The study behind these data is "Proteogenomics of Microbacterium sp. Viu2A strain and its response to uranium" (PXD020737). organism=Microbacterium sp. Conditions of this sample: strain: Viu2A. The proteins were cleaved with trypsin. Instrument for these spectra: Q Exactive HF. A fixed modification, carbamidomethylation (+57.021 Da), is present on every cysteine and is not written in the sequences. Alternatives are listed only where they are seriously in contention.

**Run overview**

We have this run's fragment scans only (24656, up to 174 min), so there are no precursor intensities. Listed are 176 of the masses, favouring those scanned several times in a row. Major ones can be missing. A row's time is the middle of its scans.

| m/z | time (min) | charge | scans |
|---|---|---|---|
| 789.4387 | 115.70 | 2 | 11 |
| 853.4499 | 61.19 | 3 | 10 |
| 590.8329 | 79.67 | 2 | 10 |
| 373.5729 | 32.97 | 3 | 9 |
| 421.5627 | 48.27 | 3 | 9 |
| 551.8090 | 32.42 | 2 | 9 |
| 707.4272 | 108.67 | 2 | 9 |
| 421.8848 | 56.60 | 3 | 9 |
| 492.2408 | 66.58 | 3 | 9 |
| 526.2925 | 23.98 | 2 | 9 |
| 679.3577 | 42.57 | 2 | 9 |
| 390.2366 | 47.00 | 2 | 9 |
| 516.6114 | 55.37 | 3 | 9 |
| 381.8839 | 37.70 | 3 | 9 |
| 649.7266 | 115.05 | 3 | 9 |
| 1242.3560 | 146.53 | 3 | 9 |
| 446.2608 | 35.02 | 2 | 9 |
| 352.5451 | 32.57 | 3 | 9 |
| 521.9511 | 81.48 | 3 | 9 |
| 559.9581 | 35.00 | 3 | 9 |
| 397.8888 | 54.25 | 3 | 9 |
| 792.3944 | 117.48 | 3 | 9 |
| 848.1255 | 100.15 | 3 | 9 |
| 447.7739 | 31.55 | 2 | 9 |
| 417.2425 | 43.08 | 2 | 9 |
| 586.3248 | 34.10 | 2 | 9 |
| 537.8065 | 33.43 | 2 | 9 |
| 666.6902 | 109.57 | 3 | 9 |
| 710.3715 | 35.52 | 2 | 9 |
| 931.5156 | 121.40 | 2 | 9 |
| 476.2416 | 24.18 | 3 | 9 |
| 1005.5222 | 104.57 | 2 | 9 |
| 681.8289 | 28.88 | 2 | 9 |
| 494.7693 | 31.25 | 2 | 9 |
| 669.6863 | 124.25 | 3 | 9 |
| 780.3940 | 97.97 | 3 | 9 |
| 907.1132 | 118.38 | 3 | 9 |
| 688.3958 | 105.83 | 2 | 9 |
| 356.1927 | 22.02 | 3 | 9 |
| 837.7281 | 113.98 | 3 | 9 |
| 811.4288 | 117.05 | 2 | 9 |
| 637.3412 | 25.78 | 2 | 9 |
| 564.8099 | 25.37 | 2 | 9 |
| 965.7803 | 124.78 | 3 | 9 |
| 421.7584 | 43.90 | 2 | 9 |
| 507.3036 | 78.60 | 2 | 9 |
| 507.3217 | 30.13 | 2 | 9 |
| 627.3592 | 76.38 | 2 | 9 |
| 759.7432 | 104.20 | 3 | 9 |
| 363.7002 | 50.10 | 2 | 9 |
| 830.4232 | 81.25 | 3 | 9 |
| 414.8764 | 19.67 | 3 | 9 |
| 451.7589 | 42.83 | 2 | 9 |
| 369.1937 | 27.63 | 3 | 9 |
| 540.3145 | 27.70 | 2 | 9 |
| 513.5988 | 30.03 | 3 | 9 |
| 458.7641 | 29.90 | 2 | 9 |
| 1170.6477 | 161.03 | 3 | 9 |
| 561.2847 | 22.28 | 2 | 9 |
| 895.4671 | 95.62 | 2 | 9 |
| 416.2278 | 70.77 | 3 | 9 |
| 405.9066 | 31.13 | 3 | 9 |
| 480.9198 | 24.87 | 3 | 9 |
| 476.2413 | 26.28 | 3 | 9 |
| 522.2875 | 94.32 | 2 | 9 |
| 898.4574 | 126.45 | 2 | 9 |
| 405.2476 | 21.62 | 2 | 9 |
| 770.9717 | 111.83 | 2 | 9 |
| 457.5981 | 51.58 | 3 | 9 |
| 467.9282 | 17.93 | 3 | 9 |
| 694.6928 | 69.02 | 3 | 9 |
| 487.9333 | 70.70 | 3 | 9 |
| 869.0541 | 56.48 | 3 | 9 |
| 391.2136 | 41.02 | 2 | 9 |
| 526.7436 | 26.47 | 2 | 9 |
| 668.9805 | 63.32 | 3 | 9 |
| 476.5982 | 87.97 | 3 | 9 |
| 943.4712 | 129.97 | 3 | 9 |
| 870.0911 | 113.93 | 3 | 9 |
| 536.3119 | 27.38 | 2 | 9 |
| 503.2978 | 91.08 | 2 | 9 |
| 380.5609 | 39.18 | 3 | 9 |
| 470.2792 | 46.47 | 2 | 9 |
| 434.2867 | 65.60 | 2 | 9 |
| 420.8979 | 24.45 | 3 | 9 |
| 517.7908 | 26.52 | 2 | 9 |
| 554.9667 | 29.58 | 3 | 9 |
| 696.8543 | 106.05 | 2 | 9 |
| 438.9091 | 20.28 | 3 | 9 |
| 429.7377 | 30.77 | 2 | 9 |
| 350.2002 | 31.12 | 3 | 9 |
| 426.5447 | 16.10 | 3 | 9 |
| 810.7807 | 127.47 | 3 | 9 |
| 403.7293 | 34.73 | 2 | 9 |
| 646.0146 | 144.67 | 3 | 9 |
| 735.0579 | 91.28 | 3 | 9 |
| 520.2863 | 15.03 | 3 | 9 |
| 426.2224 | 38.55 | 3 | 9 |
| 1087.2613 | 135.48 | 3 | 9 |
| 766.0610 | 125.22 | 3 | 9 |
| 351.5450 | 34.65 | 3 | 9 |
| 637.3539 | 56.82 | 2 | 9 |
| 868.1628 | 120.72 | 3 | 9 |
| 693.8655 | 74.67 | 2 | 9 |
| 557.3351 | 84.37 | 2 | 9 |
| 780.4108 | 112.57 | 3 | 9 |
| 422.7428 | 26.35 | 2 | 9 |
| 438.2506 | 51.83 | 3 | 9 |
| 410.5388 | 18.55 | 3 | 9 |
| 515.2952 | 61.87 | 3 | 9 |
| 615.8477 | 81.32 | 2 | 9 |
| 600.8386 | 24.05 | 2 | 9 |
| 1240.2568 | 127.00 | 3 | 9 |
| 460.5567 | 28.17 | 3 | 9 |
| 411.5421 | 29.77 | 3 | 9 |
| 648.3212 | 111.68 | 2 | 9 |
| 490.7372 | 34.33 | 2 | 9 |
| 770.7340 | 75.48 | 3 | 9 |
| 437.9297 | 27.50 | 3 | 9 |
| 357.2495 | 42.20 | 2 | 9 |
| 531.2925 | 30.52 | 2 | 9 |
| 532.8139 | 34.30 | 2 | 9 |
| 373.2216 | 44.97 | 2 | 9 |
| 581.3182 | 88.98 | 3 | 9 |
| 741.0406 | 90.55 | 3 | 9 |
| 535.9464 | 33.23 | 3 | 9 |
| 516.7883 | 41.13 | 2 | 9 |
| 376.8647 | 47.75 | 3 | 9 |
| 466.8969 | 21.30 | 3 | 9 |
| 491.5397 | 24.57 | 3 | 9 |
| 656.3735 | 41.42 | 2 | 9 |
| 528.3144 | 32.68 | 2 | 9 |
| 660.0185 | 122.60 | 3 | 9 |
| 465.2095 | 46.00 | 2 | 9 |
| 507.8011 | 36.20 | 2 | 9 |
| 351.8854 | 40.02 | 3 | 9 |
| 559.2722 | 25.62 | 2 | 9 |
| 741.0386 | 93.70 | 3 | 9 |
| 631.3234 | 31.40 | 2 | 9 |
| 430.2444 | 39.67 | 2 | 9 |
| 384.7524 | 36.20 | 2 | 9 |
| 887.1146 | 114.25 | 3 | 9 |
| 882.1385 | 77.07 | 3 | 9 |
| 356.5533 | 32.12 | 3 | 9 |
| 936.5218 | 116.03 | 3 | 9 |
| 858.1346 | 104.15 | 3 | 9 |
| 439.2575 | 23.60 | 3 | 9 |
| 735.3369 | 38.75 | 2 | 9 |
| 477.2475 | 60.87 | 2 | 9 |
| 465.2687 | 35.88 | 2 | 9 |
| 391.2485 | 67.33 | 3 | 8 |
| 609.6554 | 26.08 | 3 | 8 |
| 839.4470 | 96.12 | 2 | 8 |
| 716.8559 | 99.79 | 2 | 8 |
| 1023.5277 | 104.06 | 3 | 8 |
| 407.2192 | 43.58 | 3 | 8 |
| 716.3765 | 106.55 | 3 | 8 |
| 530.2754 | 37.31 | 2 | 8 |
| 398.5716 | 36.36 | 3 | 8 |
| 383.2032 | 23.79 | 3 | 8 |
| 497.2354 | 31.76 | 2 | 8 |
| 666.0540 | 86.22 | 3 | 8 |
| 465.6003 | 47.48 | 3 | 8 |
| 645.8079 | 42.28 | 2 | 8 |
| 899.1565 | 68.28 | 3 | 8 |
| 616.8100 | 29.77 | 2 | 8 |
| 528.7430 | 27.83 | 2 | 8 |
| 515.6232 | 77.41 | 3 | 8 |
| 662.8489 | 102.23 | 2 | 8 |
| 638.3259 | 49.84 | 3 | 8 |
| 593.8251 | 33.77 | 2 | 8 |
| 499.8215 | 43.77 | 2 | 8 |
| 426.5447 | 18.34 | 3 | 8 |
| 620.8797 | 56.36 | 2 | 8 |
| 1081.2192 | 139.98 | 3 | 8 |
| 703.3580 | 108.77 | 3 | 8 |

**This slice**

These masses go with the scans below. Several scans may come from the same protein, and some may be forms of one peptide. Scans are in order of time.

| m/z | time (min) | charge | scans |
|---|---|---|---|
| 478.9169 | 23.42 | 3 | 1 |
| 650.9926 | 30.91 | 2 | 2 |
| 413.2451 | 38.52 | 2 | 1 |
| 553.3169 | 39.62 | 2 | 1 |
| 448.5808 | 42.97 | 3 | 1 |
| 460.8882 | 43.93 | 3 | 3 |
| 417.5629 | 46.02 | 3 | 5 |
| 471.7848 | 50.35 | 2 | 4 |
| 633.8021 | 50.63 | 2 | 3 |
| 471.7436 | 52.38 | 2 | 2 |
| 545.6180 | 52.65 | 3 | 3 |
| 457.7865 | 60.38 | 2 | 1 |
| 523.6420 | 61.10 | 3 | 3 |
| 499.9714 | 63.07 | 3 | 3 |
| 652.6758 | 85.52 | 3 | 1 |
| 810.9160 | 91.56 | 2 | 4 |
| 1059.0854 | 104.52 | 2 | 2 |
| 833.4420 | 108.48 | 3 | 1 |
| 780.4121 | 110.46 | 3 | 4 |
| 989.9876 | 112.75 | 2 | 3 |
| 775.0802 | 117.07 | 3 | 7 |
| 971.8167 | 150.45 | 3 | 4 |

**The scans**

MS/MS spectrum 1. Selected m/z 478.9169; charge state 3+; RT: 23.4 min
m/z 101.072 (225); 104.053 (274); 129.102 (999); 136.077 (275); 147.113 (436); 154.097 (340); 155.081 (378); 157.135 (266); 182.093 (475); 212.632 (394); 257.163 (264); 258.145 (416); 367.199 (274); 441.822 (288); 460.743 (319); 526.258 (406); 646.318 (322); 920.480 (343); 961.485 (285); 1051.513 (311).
Ranked matches:
  QAALMSSSRVEQK	very likely, 90%
Source protein: Cytochrome c oxidase subunit 1 (ctaD1, A0A4Y4B317, Microbacterium maritypicum)
Ion assignments:
* 129.102 = y1-H2O
* 182.093 = b2-H2O
* 147.113 = y1
* 258.145 = y2-NH3
* 526.258 = y9^2
* 920.480 = y8
* 460.743 = y8^2
* 1051.513 = y9
* 104.053 = Imm-M
* 367.199 = b4-NH3
* 257.163 = y2-H2O
* 101.072 = a1

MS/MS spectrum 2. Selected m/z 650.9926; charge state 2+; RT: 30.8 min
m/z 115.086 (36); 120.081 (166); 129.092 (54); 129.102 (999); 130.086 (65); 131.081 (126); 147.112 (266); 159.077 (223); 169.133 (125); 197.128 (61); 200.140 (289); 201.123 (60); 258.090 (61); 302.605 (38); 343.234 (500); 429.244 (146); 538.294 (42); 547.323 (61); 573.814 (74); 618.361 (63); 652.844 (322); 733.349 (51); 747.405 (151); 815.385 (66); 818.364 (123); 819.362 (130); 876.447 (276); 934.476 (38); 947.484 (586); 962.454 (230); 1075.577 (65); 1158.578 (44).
Ranked matches: not identified

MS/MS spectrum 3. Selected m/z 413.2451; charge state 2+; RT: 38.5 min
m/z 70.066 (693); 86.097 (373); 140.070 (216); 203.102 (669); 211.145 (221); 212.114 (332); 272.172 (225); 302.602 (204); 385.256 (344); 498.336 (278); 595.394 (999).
Ranked matches:
  TEPILPR	near certain, 99%
Source protein: Aromatic amino acid aminotransferase (pat, A0A4Y4B141, Microbacterium maritypicum)
Ion assignments:
* 595.394 = y5
* 70.066 = Imm-P
* 203.102 = a2
* 86.097 = Imm-L/I
* 385.256 = y3
* 498.336 = y4
* 272.172 = y2
* 211.145 = internal PI

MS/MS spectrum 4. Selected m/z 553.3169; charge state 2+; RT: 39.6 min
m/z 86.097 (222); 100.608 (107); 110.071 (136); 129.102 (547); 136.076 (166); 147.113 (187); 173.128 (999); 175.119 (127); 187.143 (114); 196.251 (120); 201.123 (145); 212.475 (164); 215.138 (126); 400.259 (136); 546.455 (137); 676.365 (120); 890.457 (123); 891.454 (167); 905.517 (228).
Ranked matches:
  SITKEFPGVK	very likely, 90%
Source protein: Sugar ABC transporter ATP-binding protein (gguA, A0ACD4BAS7, Microbacterium maritypicum)
Ion assignments:
* 173.128 = a2
* 129.102 = y1-H2O
* 905.517 = y8
* 86.097 = Imm-L/I
* 147.113 = y1
* 201.123 = b2
* 400.259 = y4
* 215.138 = internal IT
* 676.365 = y6
* 187.143 = internal IT-CO

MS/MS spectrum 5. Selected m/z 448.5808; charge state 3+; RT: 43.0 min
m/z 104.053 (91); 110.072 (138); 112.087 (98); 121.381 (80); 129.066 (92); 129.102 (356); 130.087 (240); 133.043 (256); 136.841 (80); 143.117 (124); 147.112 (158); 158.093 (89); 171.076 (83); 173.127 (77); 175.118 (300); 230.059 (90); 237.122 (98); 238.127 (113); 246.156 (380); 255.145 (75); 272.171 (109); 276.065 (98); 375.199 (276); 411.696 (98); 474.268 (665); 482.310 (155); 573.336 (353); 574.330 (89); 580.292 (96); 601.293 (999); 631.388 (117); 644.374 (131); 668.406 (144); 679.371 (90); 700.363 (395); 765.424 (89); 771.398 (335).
Ranked matches:
  RLESDVAVVEAR	near certain, 99%
Source protein: C4-type zinc ribbon domain-containing protein (NMQ05_08280, A0ACD4BBL3, Microbacterium maritypicum)
Ion assignments:
* 601.293 = b5
* 474.268 = y4
* 700.363 = b6
* 246.156 = y2
* 573.336 = y5
* 771.398 = b7
* 175.118 = y1
* 375.199 = y3
* 644.374 = y6
* 112.087 = Imm-R-NH3
* 158.093 = y1-NH3

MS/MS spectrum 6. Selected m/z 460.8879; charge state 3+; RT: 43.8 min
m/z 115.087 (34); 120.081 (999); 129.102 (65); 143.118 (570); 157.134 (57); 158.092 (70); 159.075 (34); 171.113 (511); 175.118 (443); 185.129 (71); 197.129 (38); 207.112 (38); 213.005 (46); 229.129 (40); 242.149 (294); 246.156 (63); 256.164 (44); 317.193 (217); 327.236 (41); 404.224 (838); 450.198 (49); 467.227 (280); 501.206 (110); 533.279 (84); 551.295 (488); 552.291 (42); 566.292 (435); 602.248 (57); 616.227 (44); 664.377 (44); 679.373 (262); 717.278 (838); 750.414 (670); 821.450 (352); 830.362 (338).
Ranked matches:
  TDRNDDLFSAAR	near certain, 99%
Source protein: Glutamate-1-semialdehyde 2,1-aminomutase (hemL, A0AAD3X307, Microbacterium maritypicum)
Ion assignments:
* 120.081 = Imm-F
* 404.224 = y4
* 717.278 = b6
* 551.295 = y5
* 175.118 = y1
* 830.362 = b7
* 317.193 = y3
* 501.206 = internal DRND
* 533.279 = y5-H2O
* 158.092 = y1-NH3
* 246.156 = y2
* 602.248 = b5
* 664.377 = y6
* 229.129 = y2-NH3
* 159.075 = internal SA
Further peaks fit a co-eluting peptide: VAALVYER/2 at m/z 460.76, with b2 171.113, b3 242.149, y3 467.227, y4 566.292, y5 679.373, y6 750.414, y7 821.450

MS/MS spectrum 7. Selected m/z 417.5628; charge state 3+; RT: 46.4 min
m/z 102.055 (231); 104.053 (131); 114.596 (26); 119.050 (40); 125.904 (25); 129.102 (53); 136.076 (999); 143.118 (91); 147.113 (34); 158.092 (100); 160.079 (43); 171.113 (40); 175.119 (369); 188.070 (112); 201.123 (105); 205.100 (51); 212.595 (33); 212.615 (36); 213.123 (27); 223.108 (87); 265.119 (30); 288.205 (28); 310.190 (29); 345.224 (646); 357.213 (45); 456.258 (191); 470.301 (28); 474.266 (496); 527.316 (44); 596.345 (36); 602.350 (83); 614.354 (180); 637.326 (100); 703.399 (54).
Ranked matches:
  KVEIGSYEGIR	likely, 70%
  KVEIGSYEGLR	long shot, 25%
Source protein: 30S ribosomal protein S13 (rpsM, A0ACD4B4K8, Microbacterium maritypicum)
Ion assignments, assuming the first:
* 136.076 = Imm-Y
* 345.224 = y3
* 474.266 = y4
* 175.119 = y1
* 102.055 = Imm-E
* 456.258 = y4-H2O
* 614.354 = b6
* 158.092 = y1-NH3
* 637.326 = y5
* 143.118 = internal IG-CO
* 357.213 = b3
* 527.316 = b5
* 171.113 = internal IG
* 596.345 = b6-H2O
* 470.301 = b4
* 288.205 = y2

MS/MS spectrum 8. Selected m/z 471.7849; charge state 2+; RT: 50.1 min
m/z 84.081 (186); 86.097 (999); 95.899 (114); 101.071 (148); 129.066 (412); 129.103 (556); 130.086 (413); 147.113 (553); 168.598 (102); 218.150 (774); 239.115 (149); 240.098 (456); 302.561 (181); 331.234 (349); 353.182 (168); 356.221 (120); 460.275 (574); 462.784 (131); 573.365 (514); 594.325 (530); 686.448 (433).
Ranked matches:
  QQLIEIAK	near certain, 99%
Source protein: Sugar ABC transporter ATP-binding protein (gguA, A0ACD4BAS7, Microbacterium maritypicum)
Ion assignments:
* 86.097 = Imm-L/I
* 218.150 = y2
* 460.275 = y4
* 129.103 = y1-H2O
* 147.113 = y1
* 594.325 = b5-H2O
* 573.365 = y5
* 240.098 = b2-NH3
* 686.448 = y6
* 130.086 = y1-NH3
* 331.234 = y3
* 84.081 = Imm-K-NH3
* 353.182 = b3-NH3
* 239.115 = b2-H2O
* 101.071 = a1
* 462.784 = prec-H2O^2
* 356.221 = internal LIE

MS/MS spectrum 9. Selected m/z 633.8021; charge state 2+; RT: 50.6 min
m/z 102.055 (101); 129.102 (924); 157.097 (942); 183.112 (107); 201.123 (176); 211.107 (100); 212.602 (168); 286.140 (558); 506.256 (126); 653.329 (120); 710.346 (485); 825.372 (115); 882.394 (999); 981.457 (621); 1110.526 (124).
Ranked matches:
  GVEVGDGFETTR	near certain, 99%
Source protein: Chorismate synthase (aroC, A0AAJ5VEA1, Microbacterium maritypicum)
Ion assignments:
* 882.394 = y8
* 157.097 = b2
* 129.102 = a2
* 981.457 = y9
* 286.140 = b3
* 710.346 = y6
* 506.256 = y4
* 653.329 = y5
* 825.372 = y7
* 102.055 = Imm-E

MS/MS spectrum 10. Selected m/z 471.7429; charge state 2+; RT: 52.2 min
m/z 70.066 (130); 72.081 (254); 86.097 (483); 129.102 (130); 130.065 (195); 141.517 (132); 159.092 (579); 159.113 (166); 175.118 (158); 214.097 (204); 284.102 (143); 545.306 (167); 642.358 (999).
Ranked matches:
  WNPEQLR	near certain, 98%
Source protein: ROK family transcriptional regulator (NMQ05_00545, A0ACD4B6V8, Microbacterium maritypicum)
Ion assignments:
* 642.358 = y5
* 159.092 = Imm-W
* 86.097 = Imm-L/I
* 545.306 = y4
* 175.118 = y1
* 284.102 = b2-NH3
* 70.066 = Imm-P

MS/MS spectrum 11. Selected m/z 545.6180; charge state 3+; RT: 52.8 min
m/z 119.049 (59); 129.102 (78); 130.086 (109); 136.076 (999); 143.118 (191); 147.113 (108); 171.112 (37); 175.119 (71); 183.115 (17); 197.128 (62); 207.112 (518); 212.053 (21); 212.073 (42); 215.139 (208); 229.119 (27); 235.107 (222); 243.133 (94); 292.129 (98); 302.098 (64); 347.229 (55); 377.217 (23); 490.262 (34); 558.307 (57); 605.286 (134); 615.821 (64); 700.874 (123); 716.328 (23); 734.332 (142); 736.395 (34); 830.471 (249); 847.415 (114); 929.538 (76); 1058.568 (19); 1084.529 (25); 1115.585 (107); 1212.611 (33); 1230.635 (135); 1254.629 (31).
Ranked matches:
  YAGIDGEVPRTESLK	near certain, 99%
Source protein: Phosphoglyceromutase (NMQ05_13720, A0ACD4B3T7, Microbacterium maritypicum)
Ion assignments:
* 136.076 = Imm-Y
* 207.112 = a2
* 830.471 = y7
* 235.107 = b2
* 143.118 = internal GI-CO
* 1230.635 = y11
* 700.874 = y13^2
* 130.086 = y1-NH3
* 147.113 = y1
* 292.129 = b3
* 129.102 = y1-H2O
* 929.538 = y8
* 615.821 = y11^2
* 302.098 = internal DGE
* 197.128 = internal VP
* 558.307 = y10^2
* 347.229 = y3
* 171.112 = internal GI
* 736.395 = y14^2
* 1212.611 = y11-H2O
* 229.119 = internal ID

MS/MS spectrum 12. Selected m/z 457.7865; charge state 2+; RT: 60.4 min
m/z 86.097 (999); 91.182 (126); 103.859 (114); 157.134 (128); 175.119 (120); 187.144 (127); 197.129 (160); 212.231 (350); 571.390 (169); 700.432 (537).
Ranked matches:
  ITELVAIR	very likely, 90%
Source protein: C4-type zinc ribbon domain-containing protein (NMQ05_08280, A0ACD4BBL3, Microbacterium maritypicum)
Ion assignments:
* 86.097 = Imm-L/I
* 700.432 = y6
* 571.390 = y5
* 197.129 = b2-H2O
* 187.144 = a2
* 175.119 = y1

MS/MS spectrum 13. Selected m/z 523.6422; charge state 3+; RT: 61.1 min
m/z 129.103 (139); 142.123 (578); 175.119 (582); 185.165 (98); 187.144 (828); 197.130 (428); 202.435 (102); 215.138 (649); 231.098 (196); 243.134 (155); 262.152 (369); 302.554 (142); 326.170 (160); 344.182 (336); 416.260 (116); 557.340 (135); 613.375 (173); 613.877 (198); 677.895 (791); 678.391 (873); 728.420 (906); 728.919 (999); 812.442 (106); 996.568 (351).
Ranked matches:
  ITELVAIRQEQLR	very likely, 90%
Source protein: C4-type zinc ribbon domain-containing protein (NMQ05_08280, A0ACD4BBL3, Microbacterium maritypicum)
Ion assignments:
* 728.919 = y12^2 iso1
* 728.420 = y12^2
* 678.391 = y11^2 iso1
* 187.144 = a2
* 677.895 = y11^2
* 215.138 = b2
* 175.119 = y1
* 197.130 = b2-H2O
* 996.568 = y8-NH3
* 344.182 = b3
* 613.877 = y10^2 iso1
* 231.098 = internal TE
* 613.375 = y10^2
* 326.170 = b3-H2O
* 243.134 = internal EL
* 416.260 = y3
* 812.442 = y6-NH3

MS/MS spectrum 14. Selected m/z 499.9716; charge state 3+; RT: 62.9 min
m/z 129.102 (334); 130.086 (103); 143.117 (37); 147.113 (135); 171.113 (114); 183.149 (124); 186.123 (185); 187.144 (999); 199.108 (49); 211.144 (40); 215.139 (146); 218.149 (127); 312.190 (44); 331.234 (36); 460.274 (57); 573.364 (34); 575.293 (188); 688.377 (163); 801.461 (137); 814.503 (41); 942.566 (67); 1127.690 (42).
Relative to scan 8, this peptide measures about 555.34 Da heavier. The peaks in common include scan 8's y1, y2, y3, y4 and y5.
Ranked matches:
  TLGVGKQQLIEIAK	near certain, 99%
Source protein: Sugar ABC transporter ATP-binding protein (gguA, A0ACD4BAS7, Microbacterium maritypicum)
Ion assignments:
* 187.144 = a2
* 129.102 = y1-H2O
* 186.123 = internal GK
* 215.139 = b2
* 147.113 = y1
* 218.149 = y2
* 171.113 = internal LG
* 130.086 = y1-NH3
* 942.566 = y8
* 460.274 = y4
* 1127.690 = y10
* 814.503 = y7
* 143.117 = internal LG-CO
* 331.234 = y3
* 573.364 = y5
Further peaks fit a co-eluting peptide: TPLIAGNWK/2 at m/z 500.28, with b2 199.108, b3 312.190, y5 575.293, y6 688.377, y7 801.461

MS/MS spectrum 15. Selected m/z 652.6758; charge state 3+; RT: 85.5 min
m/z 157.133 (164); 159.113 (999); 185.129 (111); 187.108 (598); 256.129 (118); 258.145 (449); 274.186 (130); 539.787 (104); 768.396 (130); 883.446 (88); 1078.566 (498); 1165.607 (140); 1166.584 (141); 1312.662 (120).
Ranked matches:
  SVAISSVFSPVNHDLEVR	very likely, 90%
Source protein: Hydantoinase (MLI01_21210, A0A4Y4B6H7, Microbacterium maritypicum)
Ion assignments:
* 159.113 = a2
* 187.108 = b2
* 1078.566 = y9
* 258.145 = b3
* 157.133 = internal AI-CO
* 1165.607 = y10
* 274.186 = y2
* 768.396 = y6
* 1312.662 = y11
* 185.129 = internal AI
* 539.787 = y9^2

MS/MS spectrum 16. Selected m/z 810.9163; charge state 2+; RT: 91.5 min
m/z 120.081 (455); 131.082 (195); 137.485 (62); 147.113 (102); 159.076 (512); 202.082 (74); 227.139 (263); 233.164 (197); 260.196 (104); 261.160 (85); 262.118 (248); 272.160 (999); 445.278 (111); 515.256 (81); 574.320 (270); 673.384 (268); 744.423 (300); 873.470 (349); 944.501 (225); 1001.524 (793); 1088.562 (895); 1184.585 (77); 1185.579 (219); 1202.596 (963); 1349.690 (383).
Ranked matches:
  SALFNSGAEAVENAIK	near certain, 99%
Source protein: 4-aminobutyrate aminotransferase (gabT, A0A4Y4B4Y3, Microbacterium maritypicum)
Ion assignments:
* 272.160 = b3
* 1202.596 = y12
* 1088.562 = y11
* 1001.524 = y10
* 159.076 = b2
* 120.081 = Imm-F
* 873.470 = y8
* 744.423 = y7
* 574.320 = y5
* 673.384 = y6
* 262.118 = internal FN
* 944.501 = y9
* 1185.579 = y12-NH3
* 233.164 = internal LF-CO
* 131.082 = a2
* 445.278 = y4
* 260.196 = y2
* 147.113 = y1
* 261.160 = internal LF
* 515.256 = b5-H2O
* 1184.585 = y12-H2O
* 202.082 = internal NS

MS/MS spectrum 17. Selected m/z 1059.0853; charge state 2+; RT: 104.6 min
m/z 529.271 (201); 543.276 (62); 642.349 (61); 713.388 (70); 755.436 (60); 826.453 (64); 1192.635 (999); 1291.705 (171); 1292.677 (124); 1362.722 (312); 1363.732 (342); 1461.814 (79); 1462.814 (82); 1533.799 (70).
Ranked matches:
  ALLDTAAVAVPLGGPELPQER	very likely, 90%
Source protein: 4-aminobutyrate aminotransferase (gabT, A0A4Y4B4Y3, Microbacterium maritypicum)
Ion assignments:
* 1192.635 = y11
* 1363.732 = y13 iso1
* 1362.722 = y13
* 529.271 = y4
* 1291.705 = y12
* 1462.814 = y14 iso1
* 1461.814 = y14
* 826.453 = b9
* 642.349 = y5
* 755.436 = b8

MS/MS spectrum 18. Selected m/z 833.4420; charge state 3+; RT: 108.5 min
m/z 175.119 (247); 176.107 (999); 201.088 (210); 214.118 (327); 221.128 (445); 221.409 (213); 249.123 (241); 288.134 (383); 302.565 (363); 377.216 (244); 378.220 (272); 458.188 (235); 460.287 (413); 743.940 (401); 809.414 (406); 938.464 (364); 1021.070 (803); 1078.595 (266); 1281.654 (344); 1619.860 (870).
Ranked matches: not identified

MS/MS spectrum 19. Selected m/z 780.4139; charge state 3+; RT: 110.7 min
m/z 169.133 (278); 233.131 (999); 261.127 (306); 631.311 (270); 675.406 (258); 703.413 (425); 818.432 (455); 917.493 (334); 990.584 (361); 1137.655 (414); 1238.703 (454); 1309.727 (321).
Ranked matches:
  M(+15.99)LADLAVNDAATFTTLVETAKK	very likely, 90%
Source protein: Large ribosomal subunit protein bL20 (rplT, A0A4Y4B6B8, Microbacterium maritypicum)
Ion assignments:
* 233.131 = a2
* 1238.703 = y11
* 1137.655 = y10
* 990.584 = y9
* 1309.727 = y12
* 261.127 = b2
* 631.311 = b6
* 675.406 = y6

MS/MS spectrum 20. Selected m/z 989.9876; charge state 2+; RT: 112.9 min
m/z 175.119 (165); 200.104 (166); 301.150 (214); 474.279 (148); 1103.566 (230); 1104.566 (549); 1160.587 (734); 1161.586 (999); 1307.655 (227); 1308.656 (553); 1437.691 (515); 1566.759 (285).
Ranked matches:
  AQTLEEFGPEQFQLWR	very likely, 90%
Source protein: Phosphoglyceromutase (NMQ05_13720, A0ACD4B3T7, Microbacterium maritypicum)
Ion assignments:
* 1161.586 = y9 iso1
* 1160.587 = y9
* 1103.566 = y8
* 1307.655 = y10
* 301.150 = b3
* 200.104 = b2
* 175.119 = y1
* 474.279 = y3

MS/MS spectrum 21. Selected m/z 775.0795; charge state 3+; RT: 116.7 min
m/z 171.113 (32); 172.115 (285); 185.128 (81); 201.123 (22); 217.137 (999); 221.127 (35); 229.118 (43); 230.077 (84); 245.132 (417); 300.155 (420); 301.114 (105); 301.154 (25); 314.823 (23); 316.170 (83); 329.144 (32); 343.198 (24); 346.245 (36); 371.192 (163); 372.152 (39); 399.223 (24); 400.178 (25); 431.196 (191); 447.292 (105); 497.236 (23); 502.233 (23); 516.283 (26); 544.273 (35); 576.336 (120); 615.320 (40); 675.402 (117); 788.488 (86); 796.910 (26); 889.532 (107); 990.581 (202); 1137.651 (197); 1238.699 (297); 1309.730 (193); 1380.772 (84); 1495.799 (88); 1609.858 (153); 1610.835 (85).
Compared with scan 19, the neutral mass is about 16.00 Da lighter. Recurring here: that scan's y6, y9, y10, y11 and y12. Shifted by that mass: scan 19's b6 to 615.320.
Ranked matches:
  MLADLAVNDAATFTTLVETAKK	near certain, 99%
Source protein: Large ribosomal subunit protein bL20 (rplT, A0A4Y4B6B8, Microbacterium maritypicum)
Ion assignments:
* 217.137 = a2
* 300.155 = internal LAD
* 245.132 = b2
* 1238.699 = y11
* 990.581 = y9
* 1137.651 = y10
* 1309.730 = y12
* 431.196 = b4
* 371.192 = internal ADLA
* 576.336 = y5
* 675.402 = y6
* 889.532 = y8
* 301.114 = internal NDA
* 447.292 = y4
* 1495.799 = y14
* 788.488 = y7
* 1380.772 = y13
* 230.077 = internal ND
* 316.170 = b3
* 185.128 = internal LA
* 229.118 = internal DL
* 615.320 = b6
* 372.152 = internal NDAA
* 346.245 = y3
* 171.113 = internal AV
* 329.144 = internal VND
* 796.910 = y15-NH3^2
* 399.223 = internal DLAV
* 201.123 = internal DL-CO

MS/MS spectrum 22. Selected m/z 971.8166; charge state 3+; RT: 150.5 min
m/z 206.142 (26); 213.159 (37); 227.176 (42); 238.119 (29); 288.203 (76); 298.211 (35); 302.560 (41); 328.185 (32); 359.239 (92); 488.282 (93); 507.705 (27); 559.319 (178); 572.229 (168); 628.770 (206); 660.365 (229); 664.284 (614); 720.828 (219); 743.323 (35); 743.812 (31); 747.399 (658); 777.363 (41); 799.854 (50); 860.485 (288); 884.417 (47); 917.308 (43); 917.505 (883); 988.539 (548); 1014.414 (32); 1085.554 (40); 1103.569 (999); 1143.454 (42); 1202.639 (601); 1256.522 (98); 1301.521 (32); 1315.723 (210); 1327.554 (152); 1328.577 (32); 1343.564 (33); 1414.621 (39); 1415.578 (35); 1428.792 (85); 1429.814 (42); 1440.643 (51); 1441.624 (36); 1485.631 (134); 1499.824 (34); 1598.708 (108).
Ranked matches: no peptide assigned

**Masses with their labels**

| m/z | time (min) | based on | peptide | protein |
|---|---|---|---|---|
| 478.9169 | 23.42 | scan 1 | QAALMSSSRVEQK | ctaD1 |
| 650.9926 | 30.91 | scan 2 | unknown | - |
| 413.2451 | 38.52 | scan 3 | TEPILPR | pat |
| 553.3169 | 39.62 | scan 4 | SITKEFPGVK | gguA |
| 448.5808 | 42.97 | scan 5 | RLESDVAVVEAR | C4-type zinc ribbon domain-containing protein (A0ACD4BBL3) |
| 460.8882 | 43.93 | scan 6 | TDRNDDLFSAAR | hemL |
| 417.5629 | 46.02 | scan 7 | KVEIGSYEGIR (I or L uncertain) | rpsM |
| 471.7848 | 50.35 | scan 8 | QQLIEIAK | gguA |
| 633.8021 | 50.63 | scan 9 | GVEVGDGFETTR | aroC |
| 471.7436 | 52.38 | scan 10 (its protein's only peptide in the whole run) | WNPEQLR | ROK family transcriptional regulator (A0ACD4B6V8) (rests on one peptide) |
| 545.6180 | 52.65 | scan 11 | YAGIDGEVPRTESLK | Phosphoglyceromutase (A0ACD4B3T7) |
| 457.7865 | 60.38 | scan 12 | ITELVAIR | C4-type zinc ribbon domain-containing protein (A0ACD4BBL3) |
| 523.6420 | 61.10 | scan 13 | ITELVAIRQEQLR | C4-type zinc ribbon domain-containing protein (A0ACD4BBL3) |
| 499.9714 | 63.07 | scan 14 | TLGVGKQQLIEIAK | gguA |
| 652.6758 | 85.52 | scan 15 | SVAISSVFSPVNHDLEVR | Hydantoinase (A0A4Y4B6H7) |
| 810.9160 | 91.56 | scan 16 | SALFNSGAEAVENAIK | gabT |
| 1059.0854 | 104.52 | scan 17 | ALLDTAAVAVPLGGPELPQER | gabT |
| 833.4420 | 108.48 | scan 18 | unknown | - |
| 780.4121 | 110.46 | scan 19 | M(+15.99)LADLAVNDAATFTTLVETAKK | rplT |
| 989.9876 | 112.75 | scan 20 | AQTLEEFGPEQFQLWR | Phosphoglyceromutase (A0ACD4B3T7) |
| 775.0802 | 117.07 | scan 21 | MLADLAVNDAATFTTLVETAKK | rplT |
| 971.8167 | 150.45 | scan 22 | unknown | - |

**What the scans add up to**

- Scans 4, 8 and 14: 3 peptides of Sugar ABC transporter ATP-binding protein (gguA, A0ACD4BAS7, Microbacterium maritypicum). These scans cover residues 10-19 and 143-156 of its 513 residues.
- Scans 5, 12 and 13: 3 peptides of C4-type zinc ribbon domain-containing protein (NMQ05_08280, A0ACD4BBL3, Microbacterium maritypicum). These scans cover residues 37-49 and 67-78 of its 244 residues.
- Scans 11 and 20: 2 peptides of Phosphoglyceromutase (NMQ05_13720, A0ACD4B3T7, Microbacterium maritypicum). These scans cover residues 102-117 and 141-155 of its 249 residues.
- Scans 16 and 17: 2 peptides of 4-aminobutyrate aminotransferase (gabT, A0A4Y4B4Y3, Microbacterium maritypicum). These scans cover residues 2-22 and 134-149 of its 454 residues.